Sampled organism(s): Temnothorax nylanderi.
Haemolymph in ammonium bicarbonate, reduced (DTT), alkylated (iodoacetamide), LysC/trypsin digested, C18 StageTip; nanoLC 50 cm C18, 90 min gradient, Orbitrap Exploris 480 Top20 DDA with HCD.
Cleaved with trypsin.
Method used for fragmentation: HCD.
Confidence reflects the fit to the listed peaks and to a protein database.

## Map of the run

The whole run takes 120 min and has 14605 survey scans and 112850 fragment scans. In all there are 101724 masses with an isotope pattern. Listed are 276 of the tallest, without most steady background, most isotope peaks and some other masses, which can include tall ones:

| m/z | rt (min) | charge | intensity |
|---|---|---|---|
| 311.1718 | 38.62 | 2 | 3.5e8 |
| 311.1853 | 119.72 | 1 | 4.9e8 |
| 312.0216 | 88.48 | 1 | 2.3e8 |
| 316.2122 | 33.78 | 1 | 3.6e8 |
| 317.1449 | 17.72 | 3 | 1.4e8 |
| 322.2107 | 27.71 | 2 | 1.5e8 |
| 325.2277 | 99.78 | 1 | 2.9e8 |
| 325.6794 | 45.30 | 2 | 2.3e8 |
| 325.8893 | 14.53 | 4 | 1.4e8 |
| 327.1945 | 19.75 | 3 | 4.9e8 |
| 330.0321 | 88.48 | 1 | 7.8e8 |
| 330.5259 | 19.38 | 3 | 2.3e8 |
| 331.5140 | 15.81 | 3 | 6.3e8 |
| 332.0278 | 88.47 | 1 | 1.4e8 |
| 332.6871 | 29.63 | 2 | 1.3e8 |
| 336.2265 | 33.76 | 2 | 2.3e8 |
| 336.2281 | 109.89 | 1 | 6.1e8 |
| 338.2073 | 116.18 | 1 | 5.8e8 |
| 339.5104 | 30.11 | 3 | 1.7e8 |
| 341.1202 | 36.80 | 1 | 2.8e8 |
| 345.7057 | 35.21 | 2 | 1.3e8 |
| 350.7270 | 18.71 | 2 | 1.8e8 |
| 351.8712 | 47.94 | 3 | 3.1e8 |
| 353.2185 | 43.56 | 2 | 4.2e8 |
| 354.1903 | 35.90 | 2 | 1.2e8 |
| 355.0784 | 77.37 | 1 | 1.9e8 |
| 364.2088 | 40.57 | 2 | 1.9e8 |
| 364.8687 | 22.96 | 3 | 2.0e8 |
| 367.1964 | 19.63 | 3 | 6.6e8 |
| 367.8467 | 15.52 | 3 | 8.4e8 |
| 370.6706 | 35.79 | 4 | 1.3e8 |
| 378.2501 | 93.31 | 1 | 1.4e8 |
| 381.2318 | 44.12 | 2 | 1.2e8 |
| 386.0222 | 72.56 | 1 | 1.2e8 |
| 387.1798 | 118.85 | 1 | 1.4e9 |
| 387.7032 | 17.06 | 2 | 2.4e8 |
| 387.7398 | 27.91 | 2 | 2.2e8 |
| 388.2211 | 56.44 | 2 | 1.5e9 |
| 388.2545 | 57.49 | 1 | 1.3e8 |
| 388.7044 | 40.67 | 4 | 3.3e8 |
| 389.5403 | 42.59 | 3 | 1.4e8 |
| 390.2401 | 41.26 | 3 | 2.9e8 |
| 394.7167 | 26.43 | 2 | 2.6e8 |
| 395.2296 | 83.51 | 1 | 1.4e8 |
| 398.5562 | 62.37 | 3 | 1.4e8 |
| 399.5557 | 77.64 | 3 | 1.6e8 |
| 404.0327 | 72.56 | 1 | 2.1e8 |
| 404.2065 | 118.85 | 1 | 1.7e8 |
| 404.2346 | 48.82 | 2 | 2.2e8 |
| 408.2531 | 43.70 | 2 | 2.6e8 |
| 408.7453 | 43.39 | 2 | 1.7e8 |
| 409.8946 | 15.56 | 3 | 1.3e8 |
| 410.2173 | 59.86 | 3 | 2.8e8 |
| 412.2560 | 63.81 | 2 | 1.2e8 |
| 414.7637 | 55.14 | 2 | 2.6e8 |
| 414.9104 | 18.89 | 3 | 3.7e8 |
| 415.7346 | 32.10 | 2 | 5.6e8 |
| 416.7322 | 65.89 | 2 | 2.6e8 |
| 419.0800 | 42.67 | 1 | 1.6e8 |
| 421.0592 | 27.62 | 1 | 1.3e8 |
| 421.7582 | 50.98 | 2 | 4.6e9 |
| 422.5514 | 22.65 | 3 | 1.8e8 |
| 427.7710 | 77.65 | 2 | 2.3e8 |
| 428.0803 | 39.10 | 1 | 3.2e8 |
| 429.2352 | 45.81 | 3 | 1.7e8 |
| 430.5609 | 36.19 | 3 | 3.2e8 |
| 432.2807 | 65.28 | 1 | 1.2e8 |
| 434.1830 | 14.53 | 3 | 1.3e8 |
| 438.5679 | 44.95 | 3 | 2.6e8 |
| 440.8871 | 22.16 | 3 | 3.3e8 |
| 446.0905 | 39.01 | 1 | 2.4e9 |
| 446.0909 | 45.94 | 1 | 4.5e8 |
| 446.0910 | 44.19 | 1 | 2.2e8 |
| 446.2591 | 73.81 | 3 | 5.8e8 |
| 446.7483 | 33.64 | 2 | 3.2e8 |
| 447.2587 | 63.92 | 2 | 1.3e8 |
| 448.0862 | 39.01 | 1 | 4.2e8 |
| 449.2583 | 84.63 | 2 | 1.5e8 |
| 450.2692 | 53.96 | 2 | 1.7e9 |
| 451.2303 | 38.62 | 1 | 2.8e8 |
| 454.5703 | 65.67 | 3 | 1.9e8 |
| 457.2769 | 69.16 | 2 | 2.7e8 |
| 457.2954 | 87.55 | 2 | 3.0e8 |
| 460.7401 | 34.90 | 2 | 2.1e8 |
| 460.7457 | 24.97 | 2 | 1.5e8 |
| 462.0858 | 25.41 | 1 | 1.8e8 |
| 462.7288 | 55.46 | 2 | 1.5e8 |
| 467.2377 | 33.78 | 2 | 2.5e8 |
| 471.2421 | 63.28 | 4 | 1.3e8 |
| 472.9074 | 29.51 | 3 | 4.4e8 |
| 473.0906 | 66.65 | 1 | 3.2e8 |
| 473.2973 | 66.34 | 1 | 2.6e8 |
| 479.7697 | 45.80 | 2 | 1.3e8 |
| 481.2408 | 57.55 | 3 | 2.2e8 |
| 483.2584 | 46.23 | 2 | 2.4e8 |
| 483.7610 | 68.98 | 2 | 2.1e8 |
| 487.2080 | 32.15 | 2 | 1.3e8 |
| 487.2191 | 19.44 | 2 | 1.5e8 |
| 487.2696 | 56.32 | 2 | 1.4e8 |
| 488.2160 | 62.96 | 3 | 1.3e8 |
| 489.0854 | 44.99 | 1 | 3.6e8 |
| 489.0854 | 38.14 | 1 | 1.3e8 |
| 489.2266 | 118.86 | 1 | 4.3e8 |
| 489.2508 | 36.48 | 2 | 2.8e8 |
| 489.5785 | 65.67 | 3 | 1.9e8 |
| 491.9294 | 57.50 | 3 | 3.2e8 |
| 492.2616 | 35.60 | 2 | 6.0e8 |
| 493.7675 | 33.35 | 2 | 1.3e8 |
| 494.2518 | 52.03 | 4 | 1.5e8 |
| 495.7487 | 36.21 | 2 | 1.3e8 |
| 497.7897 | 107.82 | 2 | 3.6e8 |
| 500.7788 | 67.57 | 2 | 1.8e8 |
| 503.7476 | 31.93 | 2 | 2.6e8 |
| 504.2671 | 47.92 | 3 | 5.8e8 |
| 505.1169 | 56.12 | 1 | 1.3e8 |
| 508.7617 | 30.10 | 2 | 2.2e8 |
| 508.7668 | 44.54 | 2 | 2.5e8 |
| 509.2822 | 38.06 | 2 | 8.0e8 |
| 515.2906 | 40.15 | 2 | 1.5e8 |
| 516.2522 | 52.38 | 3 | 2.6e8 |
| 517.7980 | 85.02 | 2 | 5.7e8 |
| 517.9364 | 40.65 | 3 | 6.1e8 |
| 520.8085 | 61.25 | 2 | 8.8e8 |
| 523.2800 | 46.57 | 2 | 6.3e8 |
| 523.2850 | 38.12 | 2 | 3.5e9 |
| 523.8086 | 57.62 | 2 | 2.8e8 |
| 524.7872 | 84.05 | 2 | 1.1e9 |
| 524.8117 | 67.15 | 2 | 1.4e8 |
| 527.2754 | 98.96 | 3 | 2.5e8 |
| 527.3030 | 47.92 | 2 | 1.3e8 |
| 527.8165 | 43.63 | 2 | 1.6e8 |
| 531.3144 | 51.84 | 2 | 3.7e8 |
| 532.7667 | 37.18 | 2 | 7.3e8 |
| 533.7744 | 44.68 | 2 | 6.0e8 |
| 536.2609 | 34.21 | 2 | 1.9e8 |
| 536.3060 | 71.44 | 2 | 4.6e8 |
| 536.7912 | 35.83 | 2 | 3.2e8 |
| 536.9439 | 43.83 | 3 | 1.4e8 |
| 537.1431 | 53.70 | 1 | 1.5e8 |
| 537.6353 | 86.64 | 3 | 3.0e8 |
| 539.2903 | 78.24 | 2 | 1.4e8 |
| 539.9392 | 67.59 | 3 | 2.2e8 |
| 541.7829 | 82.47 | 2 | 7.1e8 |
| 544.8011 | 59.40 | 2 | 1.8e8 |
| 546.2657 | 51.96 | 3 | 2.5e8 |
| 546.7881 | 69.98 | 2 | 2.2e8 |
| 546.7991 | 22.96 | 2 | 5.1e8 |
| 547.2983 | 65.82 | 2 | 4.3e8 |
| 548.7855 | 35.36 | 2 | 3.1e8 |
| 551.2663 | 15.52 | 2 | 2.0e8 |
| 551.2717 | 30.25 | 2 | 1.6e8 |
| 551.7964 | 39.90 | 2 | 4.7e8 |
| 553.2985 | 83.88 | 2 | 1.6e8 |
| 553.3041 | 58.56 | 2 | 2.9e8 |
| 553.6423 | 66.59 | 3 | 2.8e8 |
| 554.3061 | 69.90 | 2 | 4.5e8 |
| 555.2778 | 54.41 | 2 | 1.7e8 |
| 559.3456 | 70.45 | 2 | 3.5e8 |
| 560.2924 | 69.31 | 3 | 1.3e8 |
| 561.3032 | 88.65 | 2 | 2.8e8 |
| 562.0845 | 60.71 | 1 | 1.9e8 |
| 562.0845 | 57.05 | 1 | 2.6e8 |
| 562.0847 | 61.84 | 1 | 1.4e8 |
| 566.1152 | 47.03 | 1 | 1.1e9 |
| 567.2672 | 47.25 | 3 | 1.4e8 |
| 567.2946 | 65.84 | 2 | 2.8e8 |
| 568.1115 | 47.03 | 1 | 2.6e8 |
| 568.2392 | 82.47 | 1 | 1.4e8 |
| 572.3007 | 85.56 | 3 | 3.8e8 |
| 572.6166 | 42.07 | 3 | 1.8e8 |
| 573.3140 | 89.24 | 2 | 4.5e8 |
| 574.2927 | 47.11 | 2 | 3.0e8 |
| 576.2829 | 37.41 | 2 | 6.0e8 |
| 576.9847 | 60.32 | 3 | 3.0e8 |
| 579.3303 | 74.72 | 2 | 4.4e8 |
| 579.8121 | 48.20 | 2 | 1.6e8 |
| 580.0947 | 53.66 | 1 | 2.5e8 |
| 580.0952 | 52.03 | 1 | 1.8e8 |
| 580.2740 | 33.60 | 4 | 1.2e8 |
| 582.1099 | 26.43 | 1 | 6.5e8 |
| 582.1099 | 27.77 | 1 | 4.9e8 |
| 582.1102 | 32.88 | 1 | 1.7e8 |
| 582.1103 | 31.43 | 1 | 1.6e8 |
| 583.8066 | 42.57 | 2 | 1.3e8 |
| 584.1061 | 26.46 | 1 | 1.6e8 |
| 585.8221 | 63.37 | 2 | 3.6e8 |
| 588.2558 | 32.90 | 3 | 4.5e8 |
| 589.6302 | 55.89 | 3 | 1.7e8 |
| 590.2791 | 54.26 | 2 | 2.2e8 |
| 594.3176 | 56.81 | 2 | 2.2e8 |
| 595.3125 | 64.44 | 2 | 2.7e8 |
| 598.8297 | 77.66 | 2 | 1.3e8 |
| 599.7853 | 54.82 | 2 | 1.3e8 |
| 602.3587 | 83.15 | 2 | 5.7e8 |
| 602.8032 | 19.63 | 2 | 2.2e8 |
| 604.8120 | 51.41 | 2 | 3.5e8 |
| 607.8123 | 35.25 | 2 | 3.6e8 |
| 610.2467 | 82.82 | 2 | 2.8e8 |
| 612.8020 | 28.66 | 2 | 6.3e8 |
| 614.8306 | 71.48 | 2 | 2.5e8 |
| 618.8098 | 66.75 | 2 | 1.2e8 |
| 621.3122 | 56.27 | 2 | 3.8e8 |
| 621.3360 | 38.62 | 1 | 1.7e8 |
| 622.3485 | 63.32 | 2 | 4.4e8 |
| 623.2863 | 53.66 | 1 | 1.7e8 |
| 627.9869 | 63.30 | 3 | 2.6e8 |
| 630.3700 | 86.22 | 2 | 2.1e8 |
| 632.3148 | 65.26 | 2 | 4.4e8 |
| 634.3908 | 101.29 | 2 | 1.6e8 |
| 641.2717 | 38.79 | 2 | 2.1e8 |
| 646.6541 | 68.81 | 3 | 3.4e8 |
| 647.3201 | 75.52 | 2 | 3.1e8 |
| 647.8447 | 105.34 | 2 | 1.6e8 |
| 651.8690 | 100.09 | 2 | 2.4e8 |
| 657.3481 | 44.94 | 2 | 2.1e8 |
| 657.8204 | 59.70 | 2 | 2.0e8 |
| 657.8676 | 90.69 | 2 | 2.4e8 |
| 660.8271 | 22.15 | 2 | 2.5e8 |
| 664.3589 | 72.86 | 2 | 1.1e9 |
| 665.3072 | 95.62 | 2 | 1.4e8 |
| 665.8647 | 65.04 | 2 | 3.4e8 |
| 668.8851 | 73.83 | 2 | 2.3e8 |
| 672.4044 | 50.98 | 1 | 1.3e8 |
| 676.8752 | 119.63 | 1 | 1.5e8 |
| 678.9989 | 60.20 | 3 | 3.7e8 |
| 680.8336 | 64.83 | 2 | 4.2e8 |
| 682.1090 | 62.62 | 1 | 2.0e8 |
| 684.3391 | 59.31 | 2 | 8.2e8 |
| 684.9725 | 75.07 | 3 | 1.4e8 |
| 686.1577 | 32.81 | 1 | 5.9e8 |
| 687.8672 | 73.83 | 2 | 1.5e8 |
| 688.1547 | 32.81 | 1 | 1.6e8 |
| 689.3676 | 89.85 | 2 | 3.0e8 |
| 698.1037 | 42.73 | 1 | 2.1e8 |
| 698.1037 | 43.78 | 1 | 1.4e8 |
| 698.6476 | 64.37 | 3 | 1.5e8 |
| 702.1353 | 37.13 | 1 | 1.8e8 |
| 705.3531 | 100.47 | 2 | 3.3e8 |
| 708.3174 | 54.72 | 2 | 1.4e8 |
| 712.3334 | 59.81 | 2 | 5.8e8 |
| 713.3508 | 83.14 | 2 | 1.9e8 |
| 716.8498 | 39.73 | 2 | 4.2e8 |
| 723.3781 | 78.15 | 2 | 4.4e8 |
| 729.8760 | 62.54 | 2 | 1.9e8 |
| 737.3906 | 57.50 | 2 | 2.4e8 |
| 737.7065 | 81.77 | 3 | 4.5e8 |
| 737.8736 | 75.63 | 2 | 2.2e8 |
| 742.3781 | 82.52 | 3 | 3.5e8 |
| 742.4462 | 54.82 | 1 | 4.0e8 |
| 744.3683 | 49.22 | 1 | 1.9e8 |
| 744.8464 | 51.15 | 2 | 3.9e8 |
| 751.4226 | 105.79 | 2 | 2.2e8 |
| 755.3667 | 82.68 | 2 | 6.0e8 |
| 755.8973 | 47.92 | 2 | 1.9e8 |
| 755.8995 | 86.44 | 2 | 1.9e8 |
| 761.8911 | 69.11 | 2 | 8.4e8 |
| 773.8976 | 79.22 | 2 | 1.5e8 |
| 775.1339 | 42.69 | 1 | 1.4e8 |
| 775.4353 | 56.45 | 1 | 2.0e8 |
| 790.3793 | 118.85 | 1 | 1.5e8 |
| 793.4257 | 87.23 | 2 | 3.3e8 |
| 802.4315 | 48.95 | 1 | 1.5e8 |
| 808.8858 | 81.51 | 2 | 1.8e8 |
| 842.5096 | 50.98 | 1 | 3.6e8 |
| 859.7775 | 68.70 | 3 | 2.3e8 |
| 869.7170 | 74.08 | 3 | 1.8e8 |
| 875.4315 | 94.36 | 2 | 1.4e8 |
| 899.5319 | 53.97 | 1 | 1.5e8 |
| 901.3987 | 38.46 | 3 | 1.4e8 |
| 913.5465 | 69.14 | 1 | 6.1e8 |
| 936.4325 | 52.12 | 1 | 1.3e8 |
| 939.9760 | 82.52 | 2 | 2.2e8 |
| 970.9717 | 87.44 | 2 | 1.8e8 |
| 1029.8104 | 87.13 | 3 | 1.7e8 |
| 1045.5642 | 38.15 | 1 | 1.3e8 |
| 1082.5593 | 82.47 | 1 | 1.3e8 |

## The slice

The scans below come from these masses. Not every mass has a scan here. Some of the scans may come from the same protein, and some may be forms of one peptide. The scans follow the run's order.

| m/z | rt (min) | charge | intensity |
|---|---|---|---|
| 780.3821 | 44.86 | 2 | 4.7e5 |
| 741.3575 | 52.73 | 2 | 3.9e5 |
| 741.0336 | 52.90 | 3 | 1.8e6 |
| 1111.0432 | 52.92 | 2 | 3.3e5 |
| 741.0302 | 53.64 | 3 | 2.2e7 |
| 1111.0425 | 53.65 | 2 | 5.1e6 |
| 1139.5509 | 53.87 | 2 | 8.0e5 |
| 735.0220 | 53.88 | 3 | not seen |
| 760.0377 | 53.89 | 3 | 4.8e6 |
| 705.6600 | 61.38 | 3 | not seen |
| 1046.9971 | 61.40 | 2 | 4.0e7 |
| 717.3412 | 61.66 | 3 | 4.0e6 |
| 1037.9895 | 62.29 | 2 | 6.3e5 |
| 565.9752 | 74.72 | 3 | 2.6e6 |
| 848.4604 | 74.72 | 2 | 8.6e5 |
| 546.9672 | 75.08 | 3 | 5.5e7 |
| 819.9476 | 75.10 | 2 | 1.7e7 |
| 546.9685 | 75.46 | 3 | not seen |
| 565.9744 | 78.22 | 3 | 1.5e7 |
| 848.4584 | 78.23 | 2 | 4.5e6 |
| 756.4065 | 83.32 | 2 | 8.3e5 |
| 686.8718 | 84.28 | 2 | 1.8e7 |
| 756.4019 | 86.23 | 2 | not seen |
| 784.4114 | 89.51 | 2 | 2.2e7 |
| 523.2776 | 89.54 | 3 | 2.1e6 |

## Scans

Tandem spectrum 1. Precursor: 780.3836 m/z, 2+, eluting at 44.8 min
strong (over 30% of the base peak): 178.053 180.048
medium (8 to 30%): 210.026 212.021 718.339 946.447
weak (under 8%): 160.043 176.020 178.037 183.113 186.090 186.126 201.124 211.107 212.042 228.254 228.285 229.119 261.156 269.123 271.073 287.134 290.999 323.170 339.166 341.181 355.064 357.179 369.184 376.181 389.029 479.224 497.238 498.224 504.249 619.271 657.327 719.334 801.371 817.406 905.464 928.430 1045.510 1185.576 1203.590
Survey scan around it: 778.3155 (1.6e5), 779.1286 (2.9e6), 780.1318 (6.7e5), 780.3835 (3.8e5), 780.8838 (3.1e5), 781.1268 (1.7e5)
Best match: EVQGTVEVVDQDGGK (high, 99%)
From: Apolipophorins (DBV15_00558, A0A4S2KSG0, Temnothorax longispinosus)
Annotated peaks: 261.156 y3; 376.181 y4; 504.249 y5; 619.271 y6; 718.339 y7; 817.406 y8; 946.447 y9; 1045.510 y10; 1203.590 y12; 229.119 b2; 357.179 b3; 186.126 y2-H2O; 928.430 y9-H2O; 1185.576 y12-H2O; 657.327 y13-H2O^2; 211.107 b2-H2O; 339.166 b3-H2O; 497.238 b5-H2O; 498.224 b5-NH3; 201.124 a2; 269.123 internal QGT-H2O; 287.134 internal QGT

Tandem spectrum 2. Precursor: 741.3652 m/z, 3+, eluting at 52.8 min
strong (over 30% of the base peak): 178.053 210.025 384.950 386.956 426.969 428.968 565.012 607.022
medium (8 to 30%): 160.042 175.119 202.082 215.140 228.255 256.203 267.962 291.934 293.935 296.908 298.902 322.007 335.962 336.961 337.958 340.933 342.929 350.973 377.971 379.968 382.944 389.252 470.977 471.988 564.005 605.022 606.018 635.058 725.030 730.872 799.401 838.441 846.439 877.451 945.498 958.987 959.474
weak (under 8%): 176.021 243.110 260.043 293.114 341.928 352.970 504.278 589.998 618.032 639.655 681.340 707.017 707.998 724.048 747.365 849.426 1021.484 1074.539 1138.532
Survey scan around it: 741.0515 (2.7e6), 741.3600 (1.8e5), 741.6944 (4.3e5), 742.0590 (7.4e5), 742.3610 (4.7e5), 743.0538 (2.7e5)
Best match: GGQQYEVQGTVEVVDQDGGKK with an M+1 precursor (fairly high, 90%)
From: Apolipophorins (DBV15_00558, A0A4S2KSG0, Temnothorax longispinosus)
Annotated peaks: 389.252 y4; 504.278 y5; 747.365 y7; 846.439 y8; 945.498 y9; 1074.539 y10; 243.110 b3

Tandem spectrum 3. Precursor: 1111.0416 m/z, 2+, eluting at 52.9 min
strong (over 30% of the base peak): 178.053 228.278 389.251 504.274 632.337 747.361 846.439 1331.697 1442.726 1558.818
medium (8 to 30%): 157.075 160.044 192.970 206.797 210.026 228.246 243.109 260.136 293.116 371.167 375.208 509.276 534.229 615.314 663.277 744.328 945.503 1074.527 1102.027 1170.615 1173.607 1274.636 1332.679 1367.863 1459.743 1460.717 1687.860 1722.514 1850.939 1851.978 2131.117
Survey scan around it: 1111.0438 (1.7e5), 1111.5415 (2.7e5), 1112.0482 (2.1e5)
Best match: GGQQYEVQGTVEVVDQDGGKK (high, 99%)
From: Apolipophorins (DBV15_00558, A0A4S2KSG0, Temnothorax longispinosus)
Annotated peaks: 389.251 y4; 504.274 y5; 632.337 y6; 747.361 y7; 846.439 y8; 945.503 y9; 1074.527 y10; 1173.607 y11; 1274.636 y12; 1331.697 y13; 1459.743 y14; 1558.818 y15; 1687.860 y16; 1850.939 y17; 243.109 b3; 371.167 b4; 534.229 b5; 663.277 b6; 615.314 y6-NH3; 1442.726 y14-NH3; 744.328 b7-H2O; 1102.027 precursor-H2O^2; 293.116 internal YE

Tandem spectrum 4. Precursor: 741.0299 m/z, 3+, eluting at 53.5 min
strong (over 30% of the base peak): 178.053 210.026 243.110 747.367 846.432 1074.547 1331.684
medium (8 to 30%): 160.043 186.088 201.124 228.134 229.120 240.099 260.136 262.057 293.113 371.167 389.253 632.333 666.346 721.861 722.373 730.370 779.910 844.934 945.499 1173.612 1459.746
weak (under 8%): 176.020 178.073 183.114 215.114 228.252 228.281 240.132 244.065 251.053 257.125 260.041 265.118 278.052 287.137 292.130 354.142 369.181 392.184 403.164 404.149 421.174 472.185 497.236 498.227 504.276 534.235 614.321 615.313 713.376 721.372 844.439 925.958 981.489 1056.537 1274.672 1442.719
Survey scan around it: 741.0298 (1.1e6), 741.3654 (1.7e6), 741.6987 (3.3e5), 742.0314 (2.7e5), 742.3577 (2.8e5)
Same neutral mass as scan 3, in a different charge state. Shared peaks include that scan's y6, y7, y8, y9, y10, y11, y13 and y14.
Best match: GGQQYEVQGTVEVVDQDGGKK (high, 99%)
From: Apolipophorins (DBV15_00558, A0A4S2KSG0, Temnothorax longispinosus)
Annotated peaks: 389.253 y4; 504.276 y5; 632.333 y6; 747.367 y7; 846.432 y8; 945.499 y9; 1074.547 y10; 1173.612 y11; 1274.672 y12; 1331.684 y13; 666.346 y13^2; 1459.746 y14; 730.370 y14^2; 779.910 y15^2; 844.439 y16^2; 925.958 y17^2; 243.110 b3; 371.167 b4; 534.235 b5; 614.321 y6-H2O; 615.313 y6-NH3; 1056.537 y10-H2O; 1442.719 y14-NH3; 721.372 y14-H2O^2; 721.861 y14-NH3^2; 981.489 y18-NH3^2; 354.142 b4-NH3; 215.114 a3; 183.114 internal TV-H2O; 186.088 internal GQ; 201.124 internal TV; 228.134 internal VQ; 229.120 internal EV; 257.125 internal QQ; 265.118 internal YE-CO; 287.137 internal QGT; 292.130 internal QY; 293.113 internal YE; 392.184 internal YEV; 403.164 internal QYE-H2O; 421.174 internal QYE; 844.934 y16^2 isotope

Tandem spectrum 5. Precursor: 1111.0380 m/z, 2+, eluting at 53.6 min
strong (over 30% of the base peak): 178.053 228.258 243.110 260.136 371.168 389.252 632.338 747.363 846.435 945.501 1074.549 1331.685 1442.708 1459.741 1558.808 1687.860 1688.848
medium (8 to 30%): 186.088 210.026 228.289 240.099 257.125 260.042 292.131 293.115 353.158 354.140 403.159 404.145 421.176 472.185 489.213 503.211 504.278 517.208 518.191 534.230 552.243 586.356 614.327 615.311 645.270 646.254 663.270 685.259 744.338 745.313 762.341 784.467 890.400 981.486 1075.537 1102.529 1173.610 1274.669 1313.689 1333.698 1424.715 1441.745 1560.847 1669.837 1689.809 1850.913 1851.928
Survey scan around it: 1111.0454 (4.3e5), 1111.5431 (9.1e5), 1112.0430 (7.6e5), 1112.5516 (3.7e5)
Same neutral mass as scan 4, in a different charge state and at about the same time. Recurring here: scan 4's y7, y8, y9, y10, y11, y12, y13 and y14.
Best match: GGQQYEVQGTVEVVDQDGGKK (high, 99%)
From: Apolipophorins (DBV15_00558, A0A4S2KSG0, Temnothorax longispinosus)
Annotated peaks: 389.252 y4; 504.278 y5; 632.338 y6; 747.363 y7; 846.435 y8; 945.501 y9; 1074.549 y10; 1173.610 y11; 1274.669 y12; 1331.685 y13; 1459.741 y14; 1558.808 y15; 1687.860 y16; 1850.913 y17; 243.110 b3; 371.168 b4; 534.230 b5; 663.270 b6; 762.341 b7; 890.400 b8; 614.327 y6-H2O; 615.311 y6-NH3; 1441.745 y14-H2O; 1442.708 y14-NH3; 1669.837 y16-H2O; 981.486 y18-NH3^2; 353.158 b4-H2O; 354.140 b4-NH3; 517.208 b5-NH3; 645.270 b6-H2O; 646.254 b6-NH3; 744.338 b7-H2O; 745.313 b7-NH3; 1102.529 precursor-NH3^2; 186.088 internal GQ; 257.125 internal QQ; 292.131 internal QY; 293.115 internal YE; 1851.928 y17 isotope

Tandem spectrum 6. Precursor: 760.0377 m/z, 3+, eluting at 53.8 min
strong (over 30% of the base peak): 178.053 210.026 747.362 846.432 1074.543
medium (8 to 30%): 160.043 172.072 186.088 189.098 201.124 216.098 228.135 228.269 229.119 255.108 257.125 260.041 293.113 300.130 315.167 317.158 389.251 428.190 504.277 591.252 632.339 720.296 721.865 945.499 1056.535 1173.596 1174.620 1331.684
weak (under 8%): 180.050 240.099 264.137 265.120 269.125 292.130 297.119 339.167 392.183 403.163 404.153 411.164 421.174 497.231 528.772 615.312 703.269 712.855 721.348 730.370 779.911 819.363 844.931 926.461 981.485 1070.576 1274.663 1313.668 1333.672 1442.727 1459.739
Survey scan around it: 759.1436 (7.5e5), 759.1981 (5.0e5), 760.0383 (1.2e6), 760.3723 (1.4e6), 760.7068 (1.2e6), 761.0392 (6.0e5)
Relative to scan 3, this peptide measures about 57.02 Da heavier. Recurring here: scan 3's y6, y7, y8, y9, y10, y12, y13 and y14. Shifted by that mass: that scan's b3 to 300.130, b4 to 428.190, b5 to 591.252, b6 to 720.296.
Best match: (+57.02)-GGQQYEVQGTVEVVDQDGGKK (medium, 75%)
From: Apolipophorins (DBV15_00558, A0A4S2KSG0, Temnothorax longispinosus), if the peptide is right
Annotated peaks: 389.251 y4; 504.277 y5; 632.339 y6; 747.362 y7; 846.432 y8; 945.499 y9; 1074.543 y10; 1274.663 y12; 1331.684 y13; 1459.739 y14; 730.370 y14^2; 779.911 y15^2; 172.072 b2; 300.130 b3; 428.190 b4; 591.252 b5; 720.296 b6; 819.363 b7; 615.312 y6-NH3; 1056.535 y10-H2O; 528.772 y10-H2O^2; 1313.668 y13-H2O; 1442.727 y14-NH3; 721.865 y14-NH3^2; 981.485 y18-NH3^2; 411.164 b4-NH3; 703.269 b6-NH3; 186.088 internal GQ; 201.124 internal TV; 228.135 internal VQ; 229.119 internal EV; 257.125 internal QQ; 264.137 internal QY-CO; 265.120 internal YE-CO; 292.130 internal QY; 293.113 internal YE; 392.183 internal YEV; 403.163 internal QYE-H2O; 421.174 internal QYE

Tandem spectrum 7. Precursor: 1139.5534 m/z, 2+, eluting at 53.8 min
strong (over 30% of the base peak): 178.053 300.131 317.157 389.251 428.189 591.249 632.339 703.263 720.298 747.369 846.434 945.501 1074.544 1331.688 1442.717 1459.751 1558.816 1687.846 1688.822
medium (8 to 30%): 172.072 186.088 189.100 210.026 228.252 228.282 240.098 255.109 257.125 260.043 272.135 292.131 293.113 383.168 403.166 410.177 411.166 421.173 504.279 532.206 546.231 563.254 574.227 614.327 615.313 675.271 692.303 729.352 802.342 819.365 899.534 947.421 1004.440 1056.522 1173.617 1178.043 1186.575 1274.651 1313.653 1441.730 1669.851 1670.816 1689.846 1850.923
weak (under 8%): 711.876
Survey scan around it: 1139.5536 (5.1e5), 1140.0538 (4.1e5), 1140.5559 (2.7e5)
Relative to scan 3, the neutral mass is about 57.02 Da heavier. Recurring here: scan 3's y10, y11, y12, y13, y14, y15, y16 and y17. Moved by the same mass: that scan's b3 to 300.131, b4 to 428.189, b5 to 591.249, b6 to 720.298.
Best match: (+57.02)-GGQQYEVQGTVEVVDQDGGKK (medium, 65%)
From: Apolipophorins (DBV15_00558, A0A4S2KSG0, Temnothorax longispinosus), if the peptide is right
Annotated peaks: 389.251 y4; 504.279 y5; 632.339 y6; 747.369 y7; 846.434 y8; 945.501 y9; 1074.544 y10; 1173.617 y11; 1274.651 y12; 1331.688 y13; 1459.751 y14; 1558.816 y15; 1687.846 y16; 1850.923 y17; 172.072 b2; 300.131 b3; 428.189 b4; 591.249 b5; 720.298 b6; 819.365 b7; 947.421 b8; 1004.440 b9; 614.327 y6-H2O; 615.313 y6-NH3; 729.352 y7-H2O; 1056.522 y10-H2O; 1313.653 y13-H2O; 1441.730 y14-H2O; 1442.717 y14-NH3; 1669.851 y16-H2O; 1670.816 y16-NH3; 410.177 b4-H2O; 411.166 b4-NH3; 574.227 b5-NH3; 703.263 b6-NH3; 802.342 b7-NH3; 272.135 a3; 692.303 a6; 186.088 internal GQ; 257.125 internal QQ; 292.131 internal QY; 293.113 internal YE; 421.173 internal QYE

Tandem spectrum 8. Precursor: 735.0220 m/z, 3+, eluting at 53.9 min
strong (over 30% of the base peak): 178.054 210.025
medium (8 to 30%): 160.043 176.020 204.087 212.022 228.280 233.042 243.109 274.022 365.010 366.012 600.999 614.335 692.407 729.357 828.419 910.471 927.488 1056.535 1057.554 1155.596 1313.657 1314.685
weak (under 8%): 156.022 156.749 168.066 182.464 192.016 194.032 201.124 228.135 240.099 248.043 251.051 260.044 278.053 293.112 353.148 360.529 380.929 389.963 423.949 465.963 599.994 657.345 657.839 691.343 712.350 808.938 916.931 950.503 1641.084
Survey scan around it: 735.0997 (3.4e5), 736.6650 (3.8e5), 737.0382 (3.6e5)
Best match: GGQQYEVQGTVEVVDQD(-18.01)GGKK (very low, 30%) or GGQQYEVQGTVEVVD(-18.01)QDGGKK (very low, 5%)
The site of the modification is ambiguous.
From: Apolipophorins (DBV15_00558, A0A4S2KSG0, Temnothorax longispinosus), if the peptide is right
Annotated peaks, assuming the first: 614.335 y6; 729.357 y7; 828.419 y8; 927.488 y9; 1056.535 y10; 1155.596 y11; 1313.657 y13; 657.345 y13^2; 243.109 b3; 910.471 y9-NH3; 712.350 y14-H2O^2

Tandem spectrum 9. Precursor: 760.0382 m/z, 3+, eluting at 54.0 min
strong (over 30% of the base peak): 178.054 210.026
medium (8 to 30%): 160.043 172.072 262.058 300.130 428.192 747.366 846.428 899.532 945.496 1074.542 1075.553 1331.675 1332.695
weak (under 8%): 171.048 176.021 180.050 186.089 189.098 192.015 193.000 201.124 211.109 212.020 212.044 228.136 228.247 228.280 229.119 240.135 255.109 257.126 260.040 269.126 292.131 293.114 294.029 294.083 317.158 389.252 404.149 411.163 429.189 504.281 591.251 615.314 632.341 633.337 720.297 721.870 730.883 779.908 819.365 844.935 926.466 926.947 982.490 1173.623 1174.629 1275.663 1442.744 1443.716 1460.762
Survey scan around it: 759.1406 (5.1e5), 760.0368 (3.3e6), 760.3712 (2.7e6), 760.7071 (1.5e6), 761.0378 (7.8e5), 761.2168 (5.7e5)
Compared with scan 3, the neutral mass is about 57.02 Da heavier. Recurring here: that scan's y5, y6, y7, y8, y9, y10, y11 and y13. Moved by the same mass: scan 3's b3 to 300.130, b4 to 428.192, b5 to 591.251, b6 to 720.297.
Best match: (+57.02)-GGQQYEVQGTVEVVDQDGGKK (medium, 75%)
From: Apolipophorins (DBV15_00558, A0A4S2KSG0, Temnothorax longispinosus), if the peptide is right
Annotated peaks: 389.252 y4; 504.281 y5; 632.341 y6; 747.366 y7; 846.428 y8; 945.496 y9; 1074.542 y10; 1173.623 y11; 1331.675 y13; 779.908 y15^2; 172.072 b2; 300.130 b3; 428.192 b4; 591.251 b5; 720.297 b6; 819.365 b7; 615.314 y6-NH3; 721.870 y14-NH3^2; 411.163 b4-NH3; 1075.553 y10 isotope

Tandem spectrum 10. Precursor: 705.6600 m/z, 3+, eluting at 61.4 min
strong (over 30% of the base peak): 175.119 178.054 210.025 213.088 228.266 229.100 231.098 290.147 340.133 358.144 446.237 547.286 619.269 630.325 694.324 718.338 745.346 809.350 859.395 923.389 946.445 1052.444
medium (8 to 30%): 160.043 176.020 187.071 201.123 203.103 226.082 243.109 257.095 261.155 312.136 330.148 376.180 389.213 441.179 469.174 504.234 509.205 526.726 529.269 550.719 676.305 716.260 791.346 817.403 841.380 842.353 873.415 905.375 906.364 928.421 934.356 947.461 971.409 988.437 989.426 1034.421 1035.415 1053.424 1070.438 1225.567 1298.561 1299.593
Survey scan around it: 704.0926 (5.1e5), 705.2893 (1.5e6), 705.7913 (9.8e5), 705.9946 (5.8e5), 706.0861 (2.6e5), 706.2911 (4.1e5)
Best match: GGQQYEVQGTVEVVDQDGGK + a sodium ion in place of a proton (+21.982 Da) (site open) (low, 40%)
From: Apolipophorins (DBV15_00558, A0A4S2KSG0, Temnothorax longispinosus), if the peptide is right
Annotated peaks: 261.155 y3; 376.180 y4; 504.234 y5; 619.269 y6; 718.338 y7; 817.403 y8; 946.445 y9; 243.109 b3; 1070.438 b10; 1298.561 b12; 928.421 y9-H2O; 226.082 b3-NH3; 1052.444 b10-H2O; 1053.424 b10-NH3

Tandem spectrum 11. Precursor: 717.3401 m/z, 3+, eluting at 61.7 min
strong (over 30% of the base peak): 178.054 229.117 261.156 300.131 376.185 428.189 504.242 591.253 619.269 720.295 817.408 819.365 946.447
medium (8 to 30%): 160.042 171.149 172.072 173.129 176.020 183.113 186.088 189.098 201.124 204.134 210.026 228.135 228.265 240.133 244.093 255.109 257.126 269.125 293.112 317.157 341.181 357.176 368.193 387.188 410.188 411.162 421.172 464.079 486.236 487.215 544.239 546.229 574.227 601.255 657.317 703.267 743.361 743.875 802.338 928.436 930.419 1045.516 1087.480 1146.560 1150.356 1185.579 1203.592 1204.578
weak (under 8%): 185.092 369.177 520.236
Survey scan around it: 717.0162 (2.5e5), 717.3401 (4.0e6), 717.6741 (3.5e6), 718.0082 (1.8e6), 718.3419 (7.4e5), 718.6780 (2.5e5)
Against scan 1, the neutral mass is about 590.25 Da heavier. Recurring here: that scan's y3, y4, y5, y6, y8, y9, y10 and y12. Moved by the same mass: that scan's b2 to 819.365 (b7 here).
Best match: (+57.02)-GGQQYEVQGTVEVVDQDGGK (medium, 75%)
From: Apolipophorins (DBV15_00558, A0A4S2KSG0, Temnothorax longispinosus), if the peptide is right
Annotated peaks: 204.134 y2; 261.156 y3; 376.185 y4; 504.242 y5; 619.269 y6; 817.408 y8; 946.447 y9; 1045.516 y10; 1146.560 y11; 1203.592 y12; 172.072 b2; 300.131 b3; 428.189 b4; 591.253 b5; 720.295 b6; 819.365 b7; 486.236 y5-H2O; 487.215 y5-NH3; 601.255 y6-H2O; 928.436 y9-H2O; 1185.579 y12-H2O; 657.317 y13-H2O^2; 411.162 b4-NH3; 574.227 b5-NH3; 703.267 b6-NH3; 802.338 b7-NH3; 1087.480 b10-H2O; 173.129 internal TV-CO; 183.113 internal TV-H2O; 186.088 internal GQ; 201.124 internal TV; 228.135 internal VQ; 229.117 internal EV; 244.093 internal DQ; 257.126 internal QQ; 293.112 internal YE; 357.176 internal EVQ; 387.188 internal GTVE; 421.172 internal QYE

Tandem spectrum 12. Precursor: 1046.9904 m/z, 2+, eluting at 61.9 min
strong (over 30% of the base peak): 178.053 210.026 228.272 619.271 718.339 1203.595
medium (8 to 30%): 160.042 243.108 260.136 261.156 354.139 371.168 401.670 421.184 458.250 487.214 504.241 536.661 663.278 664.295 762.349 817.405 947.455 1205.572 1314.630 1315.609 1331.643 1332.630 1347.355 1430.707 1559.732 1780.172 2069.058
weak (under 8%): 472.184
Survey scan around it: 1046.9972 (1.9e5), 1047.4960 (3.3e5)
Compared with scan 5, this peptide measures about 128.10 Da lighter. The peaks in common include that scan's b3, b4, b6 and b7. Moved by the same mass: scan 5's y4 to 261.156 (y3 here), y6 to 504.241 (y5 here), y7 to 619.271 (y6 here), y8 to 718.339 (y7 here), y9 to 817.405 (y8 here).
Best match: GGQQYEVQGTVEVVDQDGGK (high, 99%)
From: Apolipophorins (DBV15_00558, A0A4S2KSG0, Temnothorax longispinosus)
Annotated peaks: 261.156 y3; 504.241 y5; 619.271 y6; 718.339 y7; 817.405 y8; 1203.595 y12; 1331.643 y13; 1430.707 y14; 1559.732 y15; 243.108 b3; 371.168 b4; 663.278 b6; 762.349 b7; 487.214 y5-NH3; 1314.630 y13-NH3; 354.139 b4-NH3

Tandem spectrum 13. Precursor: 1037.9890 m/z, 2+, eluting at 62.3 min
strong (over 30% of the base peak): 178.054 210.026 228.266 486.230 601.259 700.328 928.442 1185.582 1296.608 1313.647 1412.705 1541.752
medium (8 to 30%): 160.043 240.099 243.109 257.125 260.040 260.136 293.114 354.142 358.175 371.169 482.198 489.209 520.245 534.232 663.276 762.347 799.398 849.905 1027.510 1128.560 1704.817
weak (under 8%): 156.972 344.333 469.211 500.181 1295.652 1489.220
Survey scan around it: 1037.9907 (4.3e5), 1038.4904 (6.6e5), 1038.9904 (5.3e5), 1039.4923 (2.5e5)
Compared with scan 12, the neutral mass is about 18.00 Da lighter. Shared peaks include scan 12's b3, b4, b6 and b7. Shifted by that mass: scan 12's y5 to 486.230, y6 to 601.259, y7 to 700.328, y8 to 799.398, y12 to 1185.582.
Best match: GGQQYEVQGTVEVVDQD(-18.01)GGK (fairly high, 85%)
From: Apolipophorins (DBV15_00558, A0A4S2KSG0, Temnothorax longispinosus)
Annotated peaks: 358.175 y4; 486.230 y5; 601.259 y6; 700.328 y7; 799.398 y8; 928.442 y9; 1027.510 y10; 1128.560 y11; 1185.582 y12; 1313.647 y13; 1412.705 y14; 1541.752 y15; 1704.817 y16; 243.109 b3; 371.169 b4; 534.232 b5; 663.276 b6; 762.347 b7; 469.211 y5-NH3; 1296.608 y13-NH3; 354.142 b4-NH3; 257.125 internal QQ; 293.114 internal YE; 520.245 internal QYEV

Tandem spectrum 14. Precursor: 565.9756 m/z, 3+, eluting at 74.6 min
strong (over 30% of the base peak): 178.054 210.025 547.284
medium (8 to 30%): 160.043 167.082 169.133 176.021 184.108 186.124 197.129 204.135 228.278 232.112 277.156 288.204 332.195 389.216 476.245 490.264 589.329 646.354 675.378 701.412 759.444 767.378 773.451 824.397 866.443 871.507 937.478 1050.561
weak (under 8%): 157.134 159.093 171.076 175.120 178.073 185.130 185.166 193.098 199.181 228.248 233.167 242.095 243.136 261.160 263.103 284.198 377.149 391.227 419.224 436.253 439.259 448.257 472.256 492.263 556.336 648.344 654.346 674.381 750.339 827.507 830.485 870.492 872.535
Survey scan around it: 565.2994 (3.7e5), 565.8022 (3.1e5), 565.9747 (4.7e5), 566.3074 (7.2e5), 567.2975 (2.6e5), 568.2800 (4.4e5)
Best match: unassigned

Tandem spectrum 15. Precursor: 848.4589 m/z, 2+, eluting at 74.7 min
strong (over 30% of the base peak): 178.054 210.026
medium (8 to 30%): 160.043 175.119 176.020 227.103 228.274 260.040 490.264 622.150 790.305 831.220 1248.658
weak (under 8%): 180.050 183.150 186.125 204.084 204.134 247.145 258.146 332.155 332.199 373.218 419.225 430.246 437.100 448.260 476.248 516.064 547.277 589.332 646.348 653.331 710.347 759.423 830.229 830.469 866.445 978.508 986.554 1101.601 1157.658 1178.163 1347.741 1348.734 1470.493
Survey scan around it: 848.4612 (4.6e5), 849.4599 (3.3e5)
Best match: (+57.02)-KYVFDNVALVASGQK (medium, 80%) or K(+57.02)YVFDNVALVASGQK (very low, 5%)
The site of the modification is ambiguous.
From: Apolipophorins (DBV15_00558, A0A4S2KSG0, Temnothorax longispinosus)
Annotated peaks, assuming the first: 332.199 y3; 419.225 y4; 490.264 y5; 589.332 y6; 986.554 y10; 1101.601 y11; 1248.658 y12; 1347.741 y13; 186.125 b1; 448.260 b3; 710.347 b5; 258.146 y2-NH3; 332.155 b2-NH3; 430.246 b3-H2O; 1348.734 y13 isotope

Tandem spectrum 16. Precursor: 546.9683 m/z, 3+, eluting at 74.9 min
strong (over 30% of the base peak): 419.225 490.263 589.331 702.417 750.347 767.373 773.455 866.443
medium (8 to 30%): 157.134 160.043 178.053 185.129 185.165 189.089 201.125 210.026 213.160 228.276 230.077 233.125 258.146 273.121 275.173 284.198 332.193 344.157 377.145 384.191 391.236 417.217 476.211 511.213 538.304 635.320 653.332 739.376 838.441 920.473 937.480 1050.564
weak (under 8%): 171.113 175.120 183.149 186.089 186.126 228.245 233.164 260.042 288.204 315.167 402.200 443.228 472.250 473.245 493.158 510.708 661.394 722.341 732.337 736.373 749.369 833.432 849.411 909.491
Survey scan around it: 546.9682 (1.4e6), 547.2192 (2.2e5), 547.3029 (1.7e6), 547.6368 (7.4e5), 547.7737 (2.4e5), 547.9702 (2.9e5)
Best match: KYVFDNVALVASGQK (high, 99%)
From: Apolipophorins (DBV15_00558, A0A4S2KSG0, Temnothorax longispinosus)
Annotated peaks: 275.173 y2; 332.193 y3; 419.225 y4; 490.263 y5; 589.331 y6; 702.417 y7; 773.455 y8; 391.236 b3; 538.304 b4; 653.332 b5; 767.373 b6; 384.191 b6^2; 866.443 b7; 937.480 b8; 1050.564 b9; 258.146 y2-NH3; 315.167 y3-NH3; 402.200 y4-NH3; 472.250 y5-H2O; 635.320 b5-H2O; 749.369 b6-H2O; 750.347 b6-NH3; 849.411 b7-NH3; 739.376 a6; 909.491 a8; 157.134 internal AL-CO; 171.113 internal VA; 185.129 internal AL; 185.165 internal LV-CO; 186.089 internal GQ; 213.160 internal LV; 230.077 internal DN; 273.121 internal SGQ; 284.198 internal VAL; 344.157 internal ASGQ; 377.145 internal FDN; 476.211 internal VFDN

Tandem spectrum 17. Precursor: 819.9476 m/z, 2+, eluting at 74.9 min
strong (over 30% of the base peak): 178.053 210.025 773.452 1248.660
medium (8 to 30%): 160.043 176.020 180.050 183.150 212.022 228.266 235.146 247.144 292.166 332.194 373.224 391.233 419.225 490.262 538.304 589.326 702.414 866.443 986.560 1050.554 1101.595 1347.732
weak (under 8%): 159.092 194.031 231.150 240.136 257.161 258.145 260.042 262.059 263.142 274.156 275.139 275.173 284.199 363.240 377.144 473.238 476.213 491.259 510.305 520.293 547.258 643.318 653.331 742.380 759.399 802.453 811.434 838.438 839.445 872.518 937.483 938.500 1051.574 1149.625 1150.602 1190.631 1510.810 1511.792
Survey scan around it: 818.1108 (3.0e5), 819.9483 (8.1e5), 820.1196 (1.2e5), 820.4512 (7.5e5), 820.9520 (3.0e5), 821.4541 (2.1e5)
Same neutral mass as scan 16, at another charge and at about the same time. The peaks in common include that scan's b9, y2, y3, y4, y5, y6, y7 and y8.
Best match: KYVFDNVALVASGQK (high, 99%)
From: Apolipophorins (DBV15_00558, A0A4S2KSG0, Temnothorax longispinosus)
Annotated peaks: 275.173 y2; 332.194 y3; 419.225 y4; 490.262 y5; 589.326 y6; 702.414 y7; 773.452 y8; 872.518 y9; 986.560 y10; 1101.595 y11; 1248.660 y12; 1347.732 y13; 1510.810 y14; 292.166 b2; 391.233 b3; 538.304 b4; 653.331 b5; 866.443 b7; 937.483 b8; 1050.554 b9; 1149.625 b10; 257.161 y2-H2O; 258.145 y2-NH3; 473.238 y5-NH3; 274.156 b2-H2O; 275.139 b2-NH3; 373.224 b3-H2O; 520.293 b4-H2O; 363.240 a3; 510.305 a4; 811.434 precursor-NH3^2; 235.146 internal YV-CO; 247.144 internal VF; 263.142 internal YV; 284.199 internal VAL; 377.144 internal FDN; 476.213 internal VFDN

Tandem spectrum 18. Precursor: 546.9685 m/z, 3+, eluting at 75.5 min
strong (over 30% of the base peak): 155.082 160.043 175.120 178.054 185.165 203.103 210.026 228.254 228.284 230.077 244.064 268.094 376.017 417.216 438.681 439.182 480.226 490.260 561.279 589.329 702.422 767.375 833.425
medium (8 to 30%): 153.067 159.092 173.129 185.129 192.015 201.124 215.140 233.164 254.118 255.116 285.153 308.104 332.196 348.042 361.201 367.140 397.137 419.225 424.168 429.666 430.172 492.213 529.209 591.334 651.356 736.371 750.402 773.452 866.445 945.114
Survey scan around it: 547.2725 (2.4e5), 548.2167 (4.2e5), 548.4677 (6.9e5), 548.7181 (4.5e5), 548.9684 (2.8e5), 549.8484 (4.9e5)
The same precursor as scan 16. Shared peaks include that scan's b6, b7, y3, y4, y5, y6, y7 and y8.
Best match: KYVFDNVALVASGQK (fairly high, 90%)
From: Apolipophorins (DBV15_00558, A0A4S2KSG0, Temnothorax longispinosus)
Annotated peaks: 332.196 y3; 419.225 y4; 490.260 y5; 589.329 y6; 702.422 y7; 773.452 y8; 767.375 b6; 866.445 b7

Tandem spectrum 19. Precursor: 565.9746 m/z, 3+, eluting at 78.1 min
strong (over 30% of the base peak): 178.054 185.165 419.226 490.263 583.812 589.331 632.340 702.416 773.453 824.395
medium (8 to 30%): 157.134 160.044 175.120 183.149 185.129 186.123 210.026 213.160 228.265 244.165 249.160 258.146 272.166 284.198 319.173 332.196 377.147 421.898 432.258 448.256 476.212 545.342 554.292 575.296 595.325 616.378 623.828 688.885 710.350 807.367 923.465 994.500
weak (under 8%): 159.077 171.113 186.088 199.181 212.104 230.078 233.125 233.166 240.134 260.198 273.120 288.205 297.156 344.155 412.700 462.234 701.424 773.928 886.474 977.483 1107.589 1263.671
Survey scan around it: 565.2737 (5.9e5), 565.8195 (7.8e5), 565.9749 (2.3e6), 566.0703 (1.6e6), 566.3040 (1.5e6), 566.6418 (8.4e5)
Against scan 18, the neutral mass is about 57.02 Da heavier. Recurring here: that scan's y3, y4, y5, y6, y7 and y8. Moved by the same mass: scan 18's b6 to 824.395, b7 to 923.465.
Best match: (+57.02)-KYVFDNVALVASGQK (low, 55%) or K(+57.02)YVFDNVALVASGQK (very low, 35%)
The site of the modification is ambiguous.
From: Apolipophorins (DBV15_00558, A0A4S2KSG0, Temnothorax longispinosus)
Annotated peaks, assuming the first: 332.196 y3; 419.226 y4; 490.263 y5; 589.331 y6; 702.416 y7; 773.453 y8; 186.123 b1; 448.256 b3; 595.325 b4; 710.350 b5; 824.395 b6; 412.700 b6^2; 923.465 b7; 462.234 b7^2; 994.500 b8; 1107.589 b9; 554.292 b9^2; 258.146 y2-NH3; 807.367 b6-NH3; 157.134 internal AL-CO; 159.077 internal AS; 171.113 internal VA; 185.129 internal AL; 185.165 internal LV-CO; 186.088 internal GQ; 213.160 internal LV; 230.078 internal DN; 273.120 internal SGQ; 284.198 internal VAL; 344.155 internal ASGQ; 377.147 internal FDN; 476.212 internal VFDN

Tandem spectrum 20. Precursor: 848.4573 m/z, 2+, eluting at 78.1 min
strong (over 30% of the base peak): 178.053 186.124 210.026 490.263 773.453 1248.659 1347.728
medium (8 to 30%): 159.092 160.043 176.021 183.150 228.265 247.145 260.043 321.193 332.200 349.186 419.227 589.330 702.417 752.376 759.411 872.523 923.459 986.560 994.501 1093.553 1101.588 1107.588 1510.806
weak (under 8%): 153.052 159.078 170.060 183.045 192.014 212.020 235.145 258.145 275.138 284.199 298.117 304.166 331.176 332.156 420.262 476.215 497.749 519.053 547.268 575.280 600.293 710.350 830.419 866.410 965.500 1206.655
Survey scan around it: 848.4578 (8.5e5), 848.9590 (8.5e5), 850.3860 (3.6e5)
Against scan 18, this peptide measures about 57.02 Da heavier. Recurring here: scan 18's y4, y5, y6, y7 and y8. Shifted by that mass: that scan's b7 to 923.459.
Best match: (+57.02)-KYVFDNVALVASGQK (fairly high, 85%) or K(+57.02)YVFDNVALVASGQK (very low, 5%)
The site of the modification is ambiguous.
From: Apolipophorins (DBV15_00558, A0A4S2KSG0, Temnothorax longispinosus)
Annotated peaks, assuming the first: 419.227 y4; 490.263 y5; 589.330 y6; 702.417 y7; 773.453 y8; 872.523 y9; 986.560 y10; 1101.588 y11; 1248.659 y12; 1347.728 y13; 1510.806 y14; 186.124 b1; 349.186 b2; 710.350 b5; 923.459 b7; 994.501 b8; 497.749 b8^2; 1107.588 b9; 1206.655 b10; 258.145 y2-NH3; 331.176 b2-H2O; 332.156 b2-NH3; 321.193 a2; 420.262 a3; 159.078 internal AS; 247.145 internal VF; 284.199 internal VAL; 476.215 internal VFDN

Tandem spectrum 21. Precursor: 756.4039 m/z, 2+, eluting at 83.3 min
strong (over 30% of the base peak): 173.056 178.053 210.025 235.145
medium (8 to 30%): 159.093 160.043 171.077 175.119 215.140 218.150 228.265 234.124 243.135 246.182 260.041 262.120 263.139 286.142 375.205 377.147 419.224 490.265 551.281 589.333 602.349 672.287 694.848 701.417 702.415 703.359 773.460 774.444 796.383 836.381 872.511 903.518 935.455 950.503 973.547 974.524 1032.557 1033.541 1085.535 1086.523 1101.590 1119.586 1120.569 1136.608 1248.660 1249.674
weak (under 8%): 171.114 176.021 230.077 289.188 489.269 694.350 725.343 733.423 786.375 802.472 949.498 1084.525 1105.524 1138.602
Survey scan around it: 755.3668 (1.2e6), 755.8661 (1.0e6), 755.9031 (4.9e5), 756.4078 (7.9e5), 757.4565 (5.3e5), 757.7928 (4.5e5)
Best match: YVFDNVALVASGQK with an M+1 precursor (high, 99%)
From: Apolipophorins (DBV15_00558, A0A4S2KSG0, Temnothorax longispinosus)
Annotated peaks: 419.224 y4; 490.265 y5; 589.333 y6; 702.415 y7; 773.460 y8; 872.511 y9; 1101.590 y11; 1248.660 y12; 263.139 b2; 235.145 a2; 1249.674 y12 isotope

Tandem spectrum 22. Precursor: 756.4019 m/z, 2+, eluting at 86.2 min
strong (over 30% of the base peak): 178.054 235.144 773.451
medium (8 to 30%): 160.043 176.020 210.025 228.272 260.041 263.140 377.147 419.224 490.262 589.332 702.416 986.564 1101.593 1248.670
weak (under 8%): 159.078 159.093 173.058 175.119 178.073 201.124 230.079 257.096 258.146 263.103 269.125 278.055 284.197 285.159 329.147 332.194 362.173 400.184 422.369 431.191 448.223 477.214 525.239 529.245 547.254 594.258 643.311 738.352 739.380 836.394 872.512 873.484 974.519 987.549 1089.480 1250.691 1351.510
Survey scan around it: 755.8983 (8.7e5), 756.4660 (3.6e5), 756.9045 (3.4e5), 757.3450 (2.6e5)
Best match: YVFDNVALVASGQK with an M+1 precursor (high, 99%)
From: Apolipophorins (DBV15_00558, A0A4S2KSG0, Temnothorax longispinosus)
Annotated peaks: 332.194 y3; 419.224 y4; 490.262 y5; 589.332 y6; 702.416 y7; 773.451 y8; 872.512 y9; 986.564 y10; 1101.593 y11; 1248.670 y12; 263.140 b2; 525.239 b4; 738.352 b6; 258.146 y2-NH3; 235.144 a2; 159.078 internal AS; 230.079 internal DN; 263.103 internal FD; 284.197 internal VAL; 329.147 internal DNV; 362.173 internal VFD; 377.147 internal FDN; 400.184 internal DNVA

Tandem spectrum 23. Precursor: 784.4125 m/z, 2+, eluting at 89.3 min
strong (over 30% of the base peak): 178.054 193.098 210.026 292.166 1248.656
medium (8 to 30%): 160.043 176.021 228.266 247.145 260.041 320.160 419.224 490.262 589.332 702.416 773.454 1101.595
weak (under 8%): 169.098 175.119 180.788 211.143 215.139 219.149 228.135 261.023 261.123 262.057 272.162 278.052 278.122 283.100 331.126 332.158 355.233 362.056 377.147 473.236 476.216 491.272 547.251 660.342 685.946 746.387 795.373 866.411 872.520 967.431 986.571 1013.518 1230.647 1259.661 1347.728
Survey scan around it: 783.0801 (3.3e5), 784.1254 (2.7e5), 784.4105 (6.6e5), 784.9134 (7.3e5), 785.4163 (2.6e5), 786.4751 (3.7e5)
Relative to scan 17, this peptide measures about 71.07 Da lighter. Shared peaks include that scan's y6, y7, y8, y9, y10, y11, y12 and y13. Shifted by that mass: scan 17's b3 to 320.160 (b2 here), b7 to 795.373 (b6 here), b8 to 866.411 (b7 here).
Best match: (+57.02)-YVFDNVALVASGQK (fairly high, 85%)
From: Apolipophorins (DBV15_00558, A0A4S2KSG0, Temnothorax longispinosus)
Annotated peaks: 419.224 y4; 490.262 y5; 589.332 y6; 702.416 y7; 773.454 y8; 872.520 y9; 986.571 y10; 1101.595 y11; 1248.656 y12; 1347.728 y13; 320.160 b2; 795.373 b6; 866.411 b7; 473.236 y5-NH3; 1230.647 y12-H2O; 193.098 a1; 292.166 a2; 219.149 internal VF-CO; 247.145 internal VF; 355.233 internal ALVA; 377.147 internal FDN; 476.216 internal VFDN

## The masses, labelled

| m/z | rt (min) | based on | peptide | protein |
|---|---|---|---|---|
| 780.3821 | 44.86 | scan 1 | EVQGTVEVVDQDGGK | Apolipophorins (A0A4S2KSG0) |
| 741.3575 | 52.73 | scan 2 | GGQQYEVQGTVEVVDQDGGKK with an M+1 precursor | Apolipophorins (A0A4S2KSG0) |
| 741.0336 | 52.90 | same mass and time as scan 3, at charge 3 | GGQQYEVQGTVEVVDQDGGKK | Apolipophorins (A0A4S2KSG0) |
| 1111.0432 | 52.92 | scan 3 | GGQQYEVQGTVEVVDQDGGKK | Apolipophorins (A0A4S2KSG0) |
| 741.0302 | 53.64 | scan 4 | GGQQYEVQGTVEVVDQDGGKK | Apolipophorins (A0A4S2KSG0) |
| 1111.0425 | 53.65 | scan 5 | GGQQYEVQGTVEVVDQDGGKK | Apolipophorins (A0A4S2KSG0) |
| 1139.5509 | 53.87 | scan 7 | (+57.02)-GGQQYEVQGTVEVVDQDGGKK (uncertain) | Apolipophorins (A0A4S2KSG0), if the peptide is right |
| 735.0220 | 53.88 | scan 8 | GGQQYEVQGTVEVVDQD(-18.01)GGKK (only a guess) | Apolipophorins (A0A4S2KSG0), if the peptide is right |
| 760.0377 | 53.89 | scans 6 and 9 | (+57.02)-GGQQYEVQGTVEVVDQDGGKK (uncertain) | Apolipophorins (A0A4S2KSG0), if the peptide is right |
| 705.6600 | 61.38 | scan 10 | GGQQYEVQGTVEVVDQDGGK, carrying a sodium ion in place of a proton (+21.982 Da) at an undetermined site (only a guess) | Apolipophorins (A0A4S2KSG0), if the peptide is right |
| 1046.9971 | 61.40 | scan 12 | GGQQYEVQGTVEVVDQDGGK | Apolipophorins (A0A4S2KSG0) |
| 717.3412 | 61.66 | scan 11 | (+57.02)-GGQQYEVQGTVEVVDQDGGK (uncertain) | Apolipophorins (A0A4S2KSG0), if the peptide is right |
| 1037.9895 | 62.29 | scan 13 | GGQQYEVQGTVEVVDQD(-18.01)GGK | Apolipophorins (A0A4S2KSG0) |
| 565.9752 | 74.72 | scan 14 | unknown | - |
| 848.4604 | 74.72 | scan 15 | (+57.02)-KYVFDNVALVASGQK (site uncertain) | Apolipophorins (A0A4S2KSG0) |
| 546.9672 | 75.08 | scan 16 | KYVFDNVALVASGQK | Apolipophorins (A0A4S2KSG0) |
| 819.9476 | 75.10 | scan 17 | KYVFDNVALVASGQK | Apolipophorins (A0A4S2KSG0) |
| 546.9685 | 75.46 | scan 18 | KYVFDNVALVASGQK | Apolipophorins (A0A4S2KSG0) |
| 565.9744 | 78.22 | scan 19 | (+57.02)-KYVFDNVALVASGQK (site uncertain) | Apolipophorins (A0A4S2KSG0) |
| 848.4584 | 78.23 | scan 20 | (+57.02)-KYVFDNVALVASGQK (site uncertain) | Apolipophorins (A0A4S2KSG0) |
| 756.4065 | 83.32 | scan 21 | YVFDNVALVASGQK with an M+1 precursor | Apolipophorins (A0A4S2KSG0) |
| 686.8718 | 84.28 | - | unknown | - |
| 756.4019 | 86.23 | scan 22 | YVFDNVALVASGQK with an M+1 precursor | Apolipophorins (A0A4S2KSG0) |
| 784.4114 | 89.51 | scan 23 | (+57.02)-YVFDNVALVASGQK | Apolipophorins (A0A4S2KSG0) |
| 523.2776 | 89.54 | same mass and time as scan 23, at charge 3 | (+57.02)-YVFDNVALVASGQK | Apolipophorins (A0A4S2KSG0) |

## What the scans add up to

- Scans 1, 2, 3, 4, 5, 12, 13, 15, 16, 17, 18, 19, 20, 21, 22 and 23: 5 peptides of Apolipophorins (DBV15_00558, A0A4S2KSG0, Temnothorax longispinosus). These scans cover residues 1164-1198 of its 3437 residues. Scans 6, 7, 8, 9, 10 and 11 may belong here too.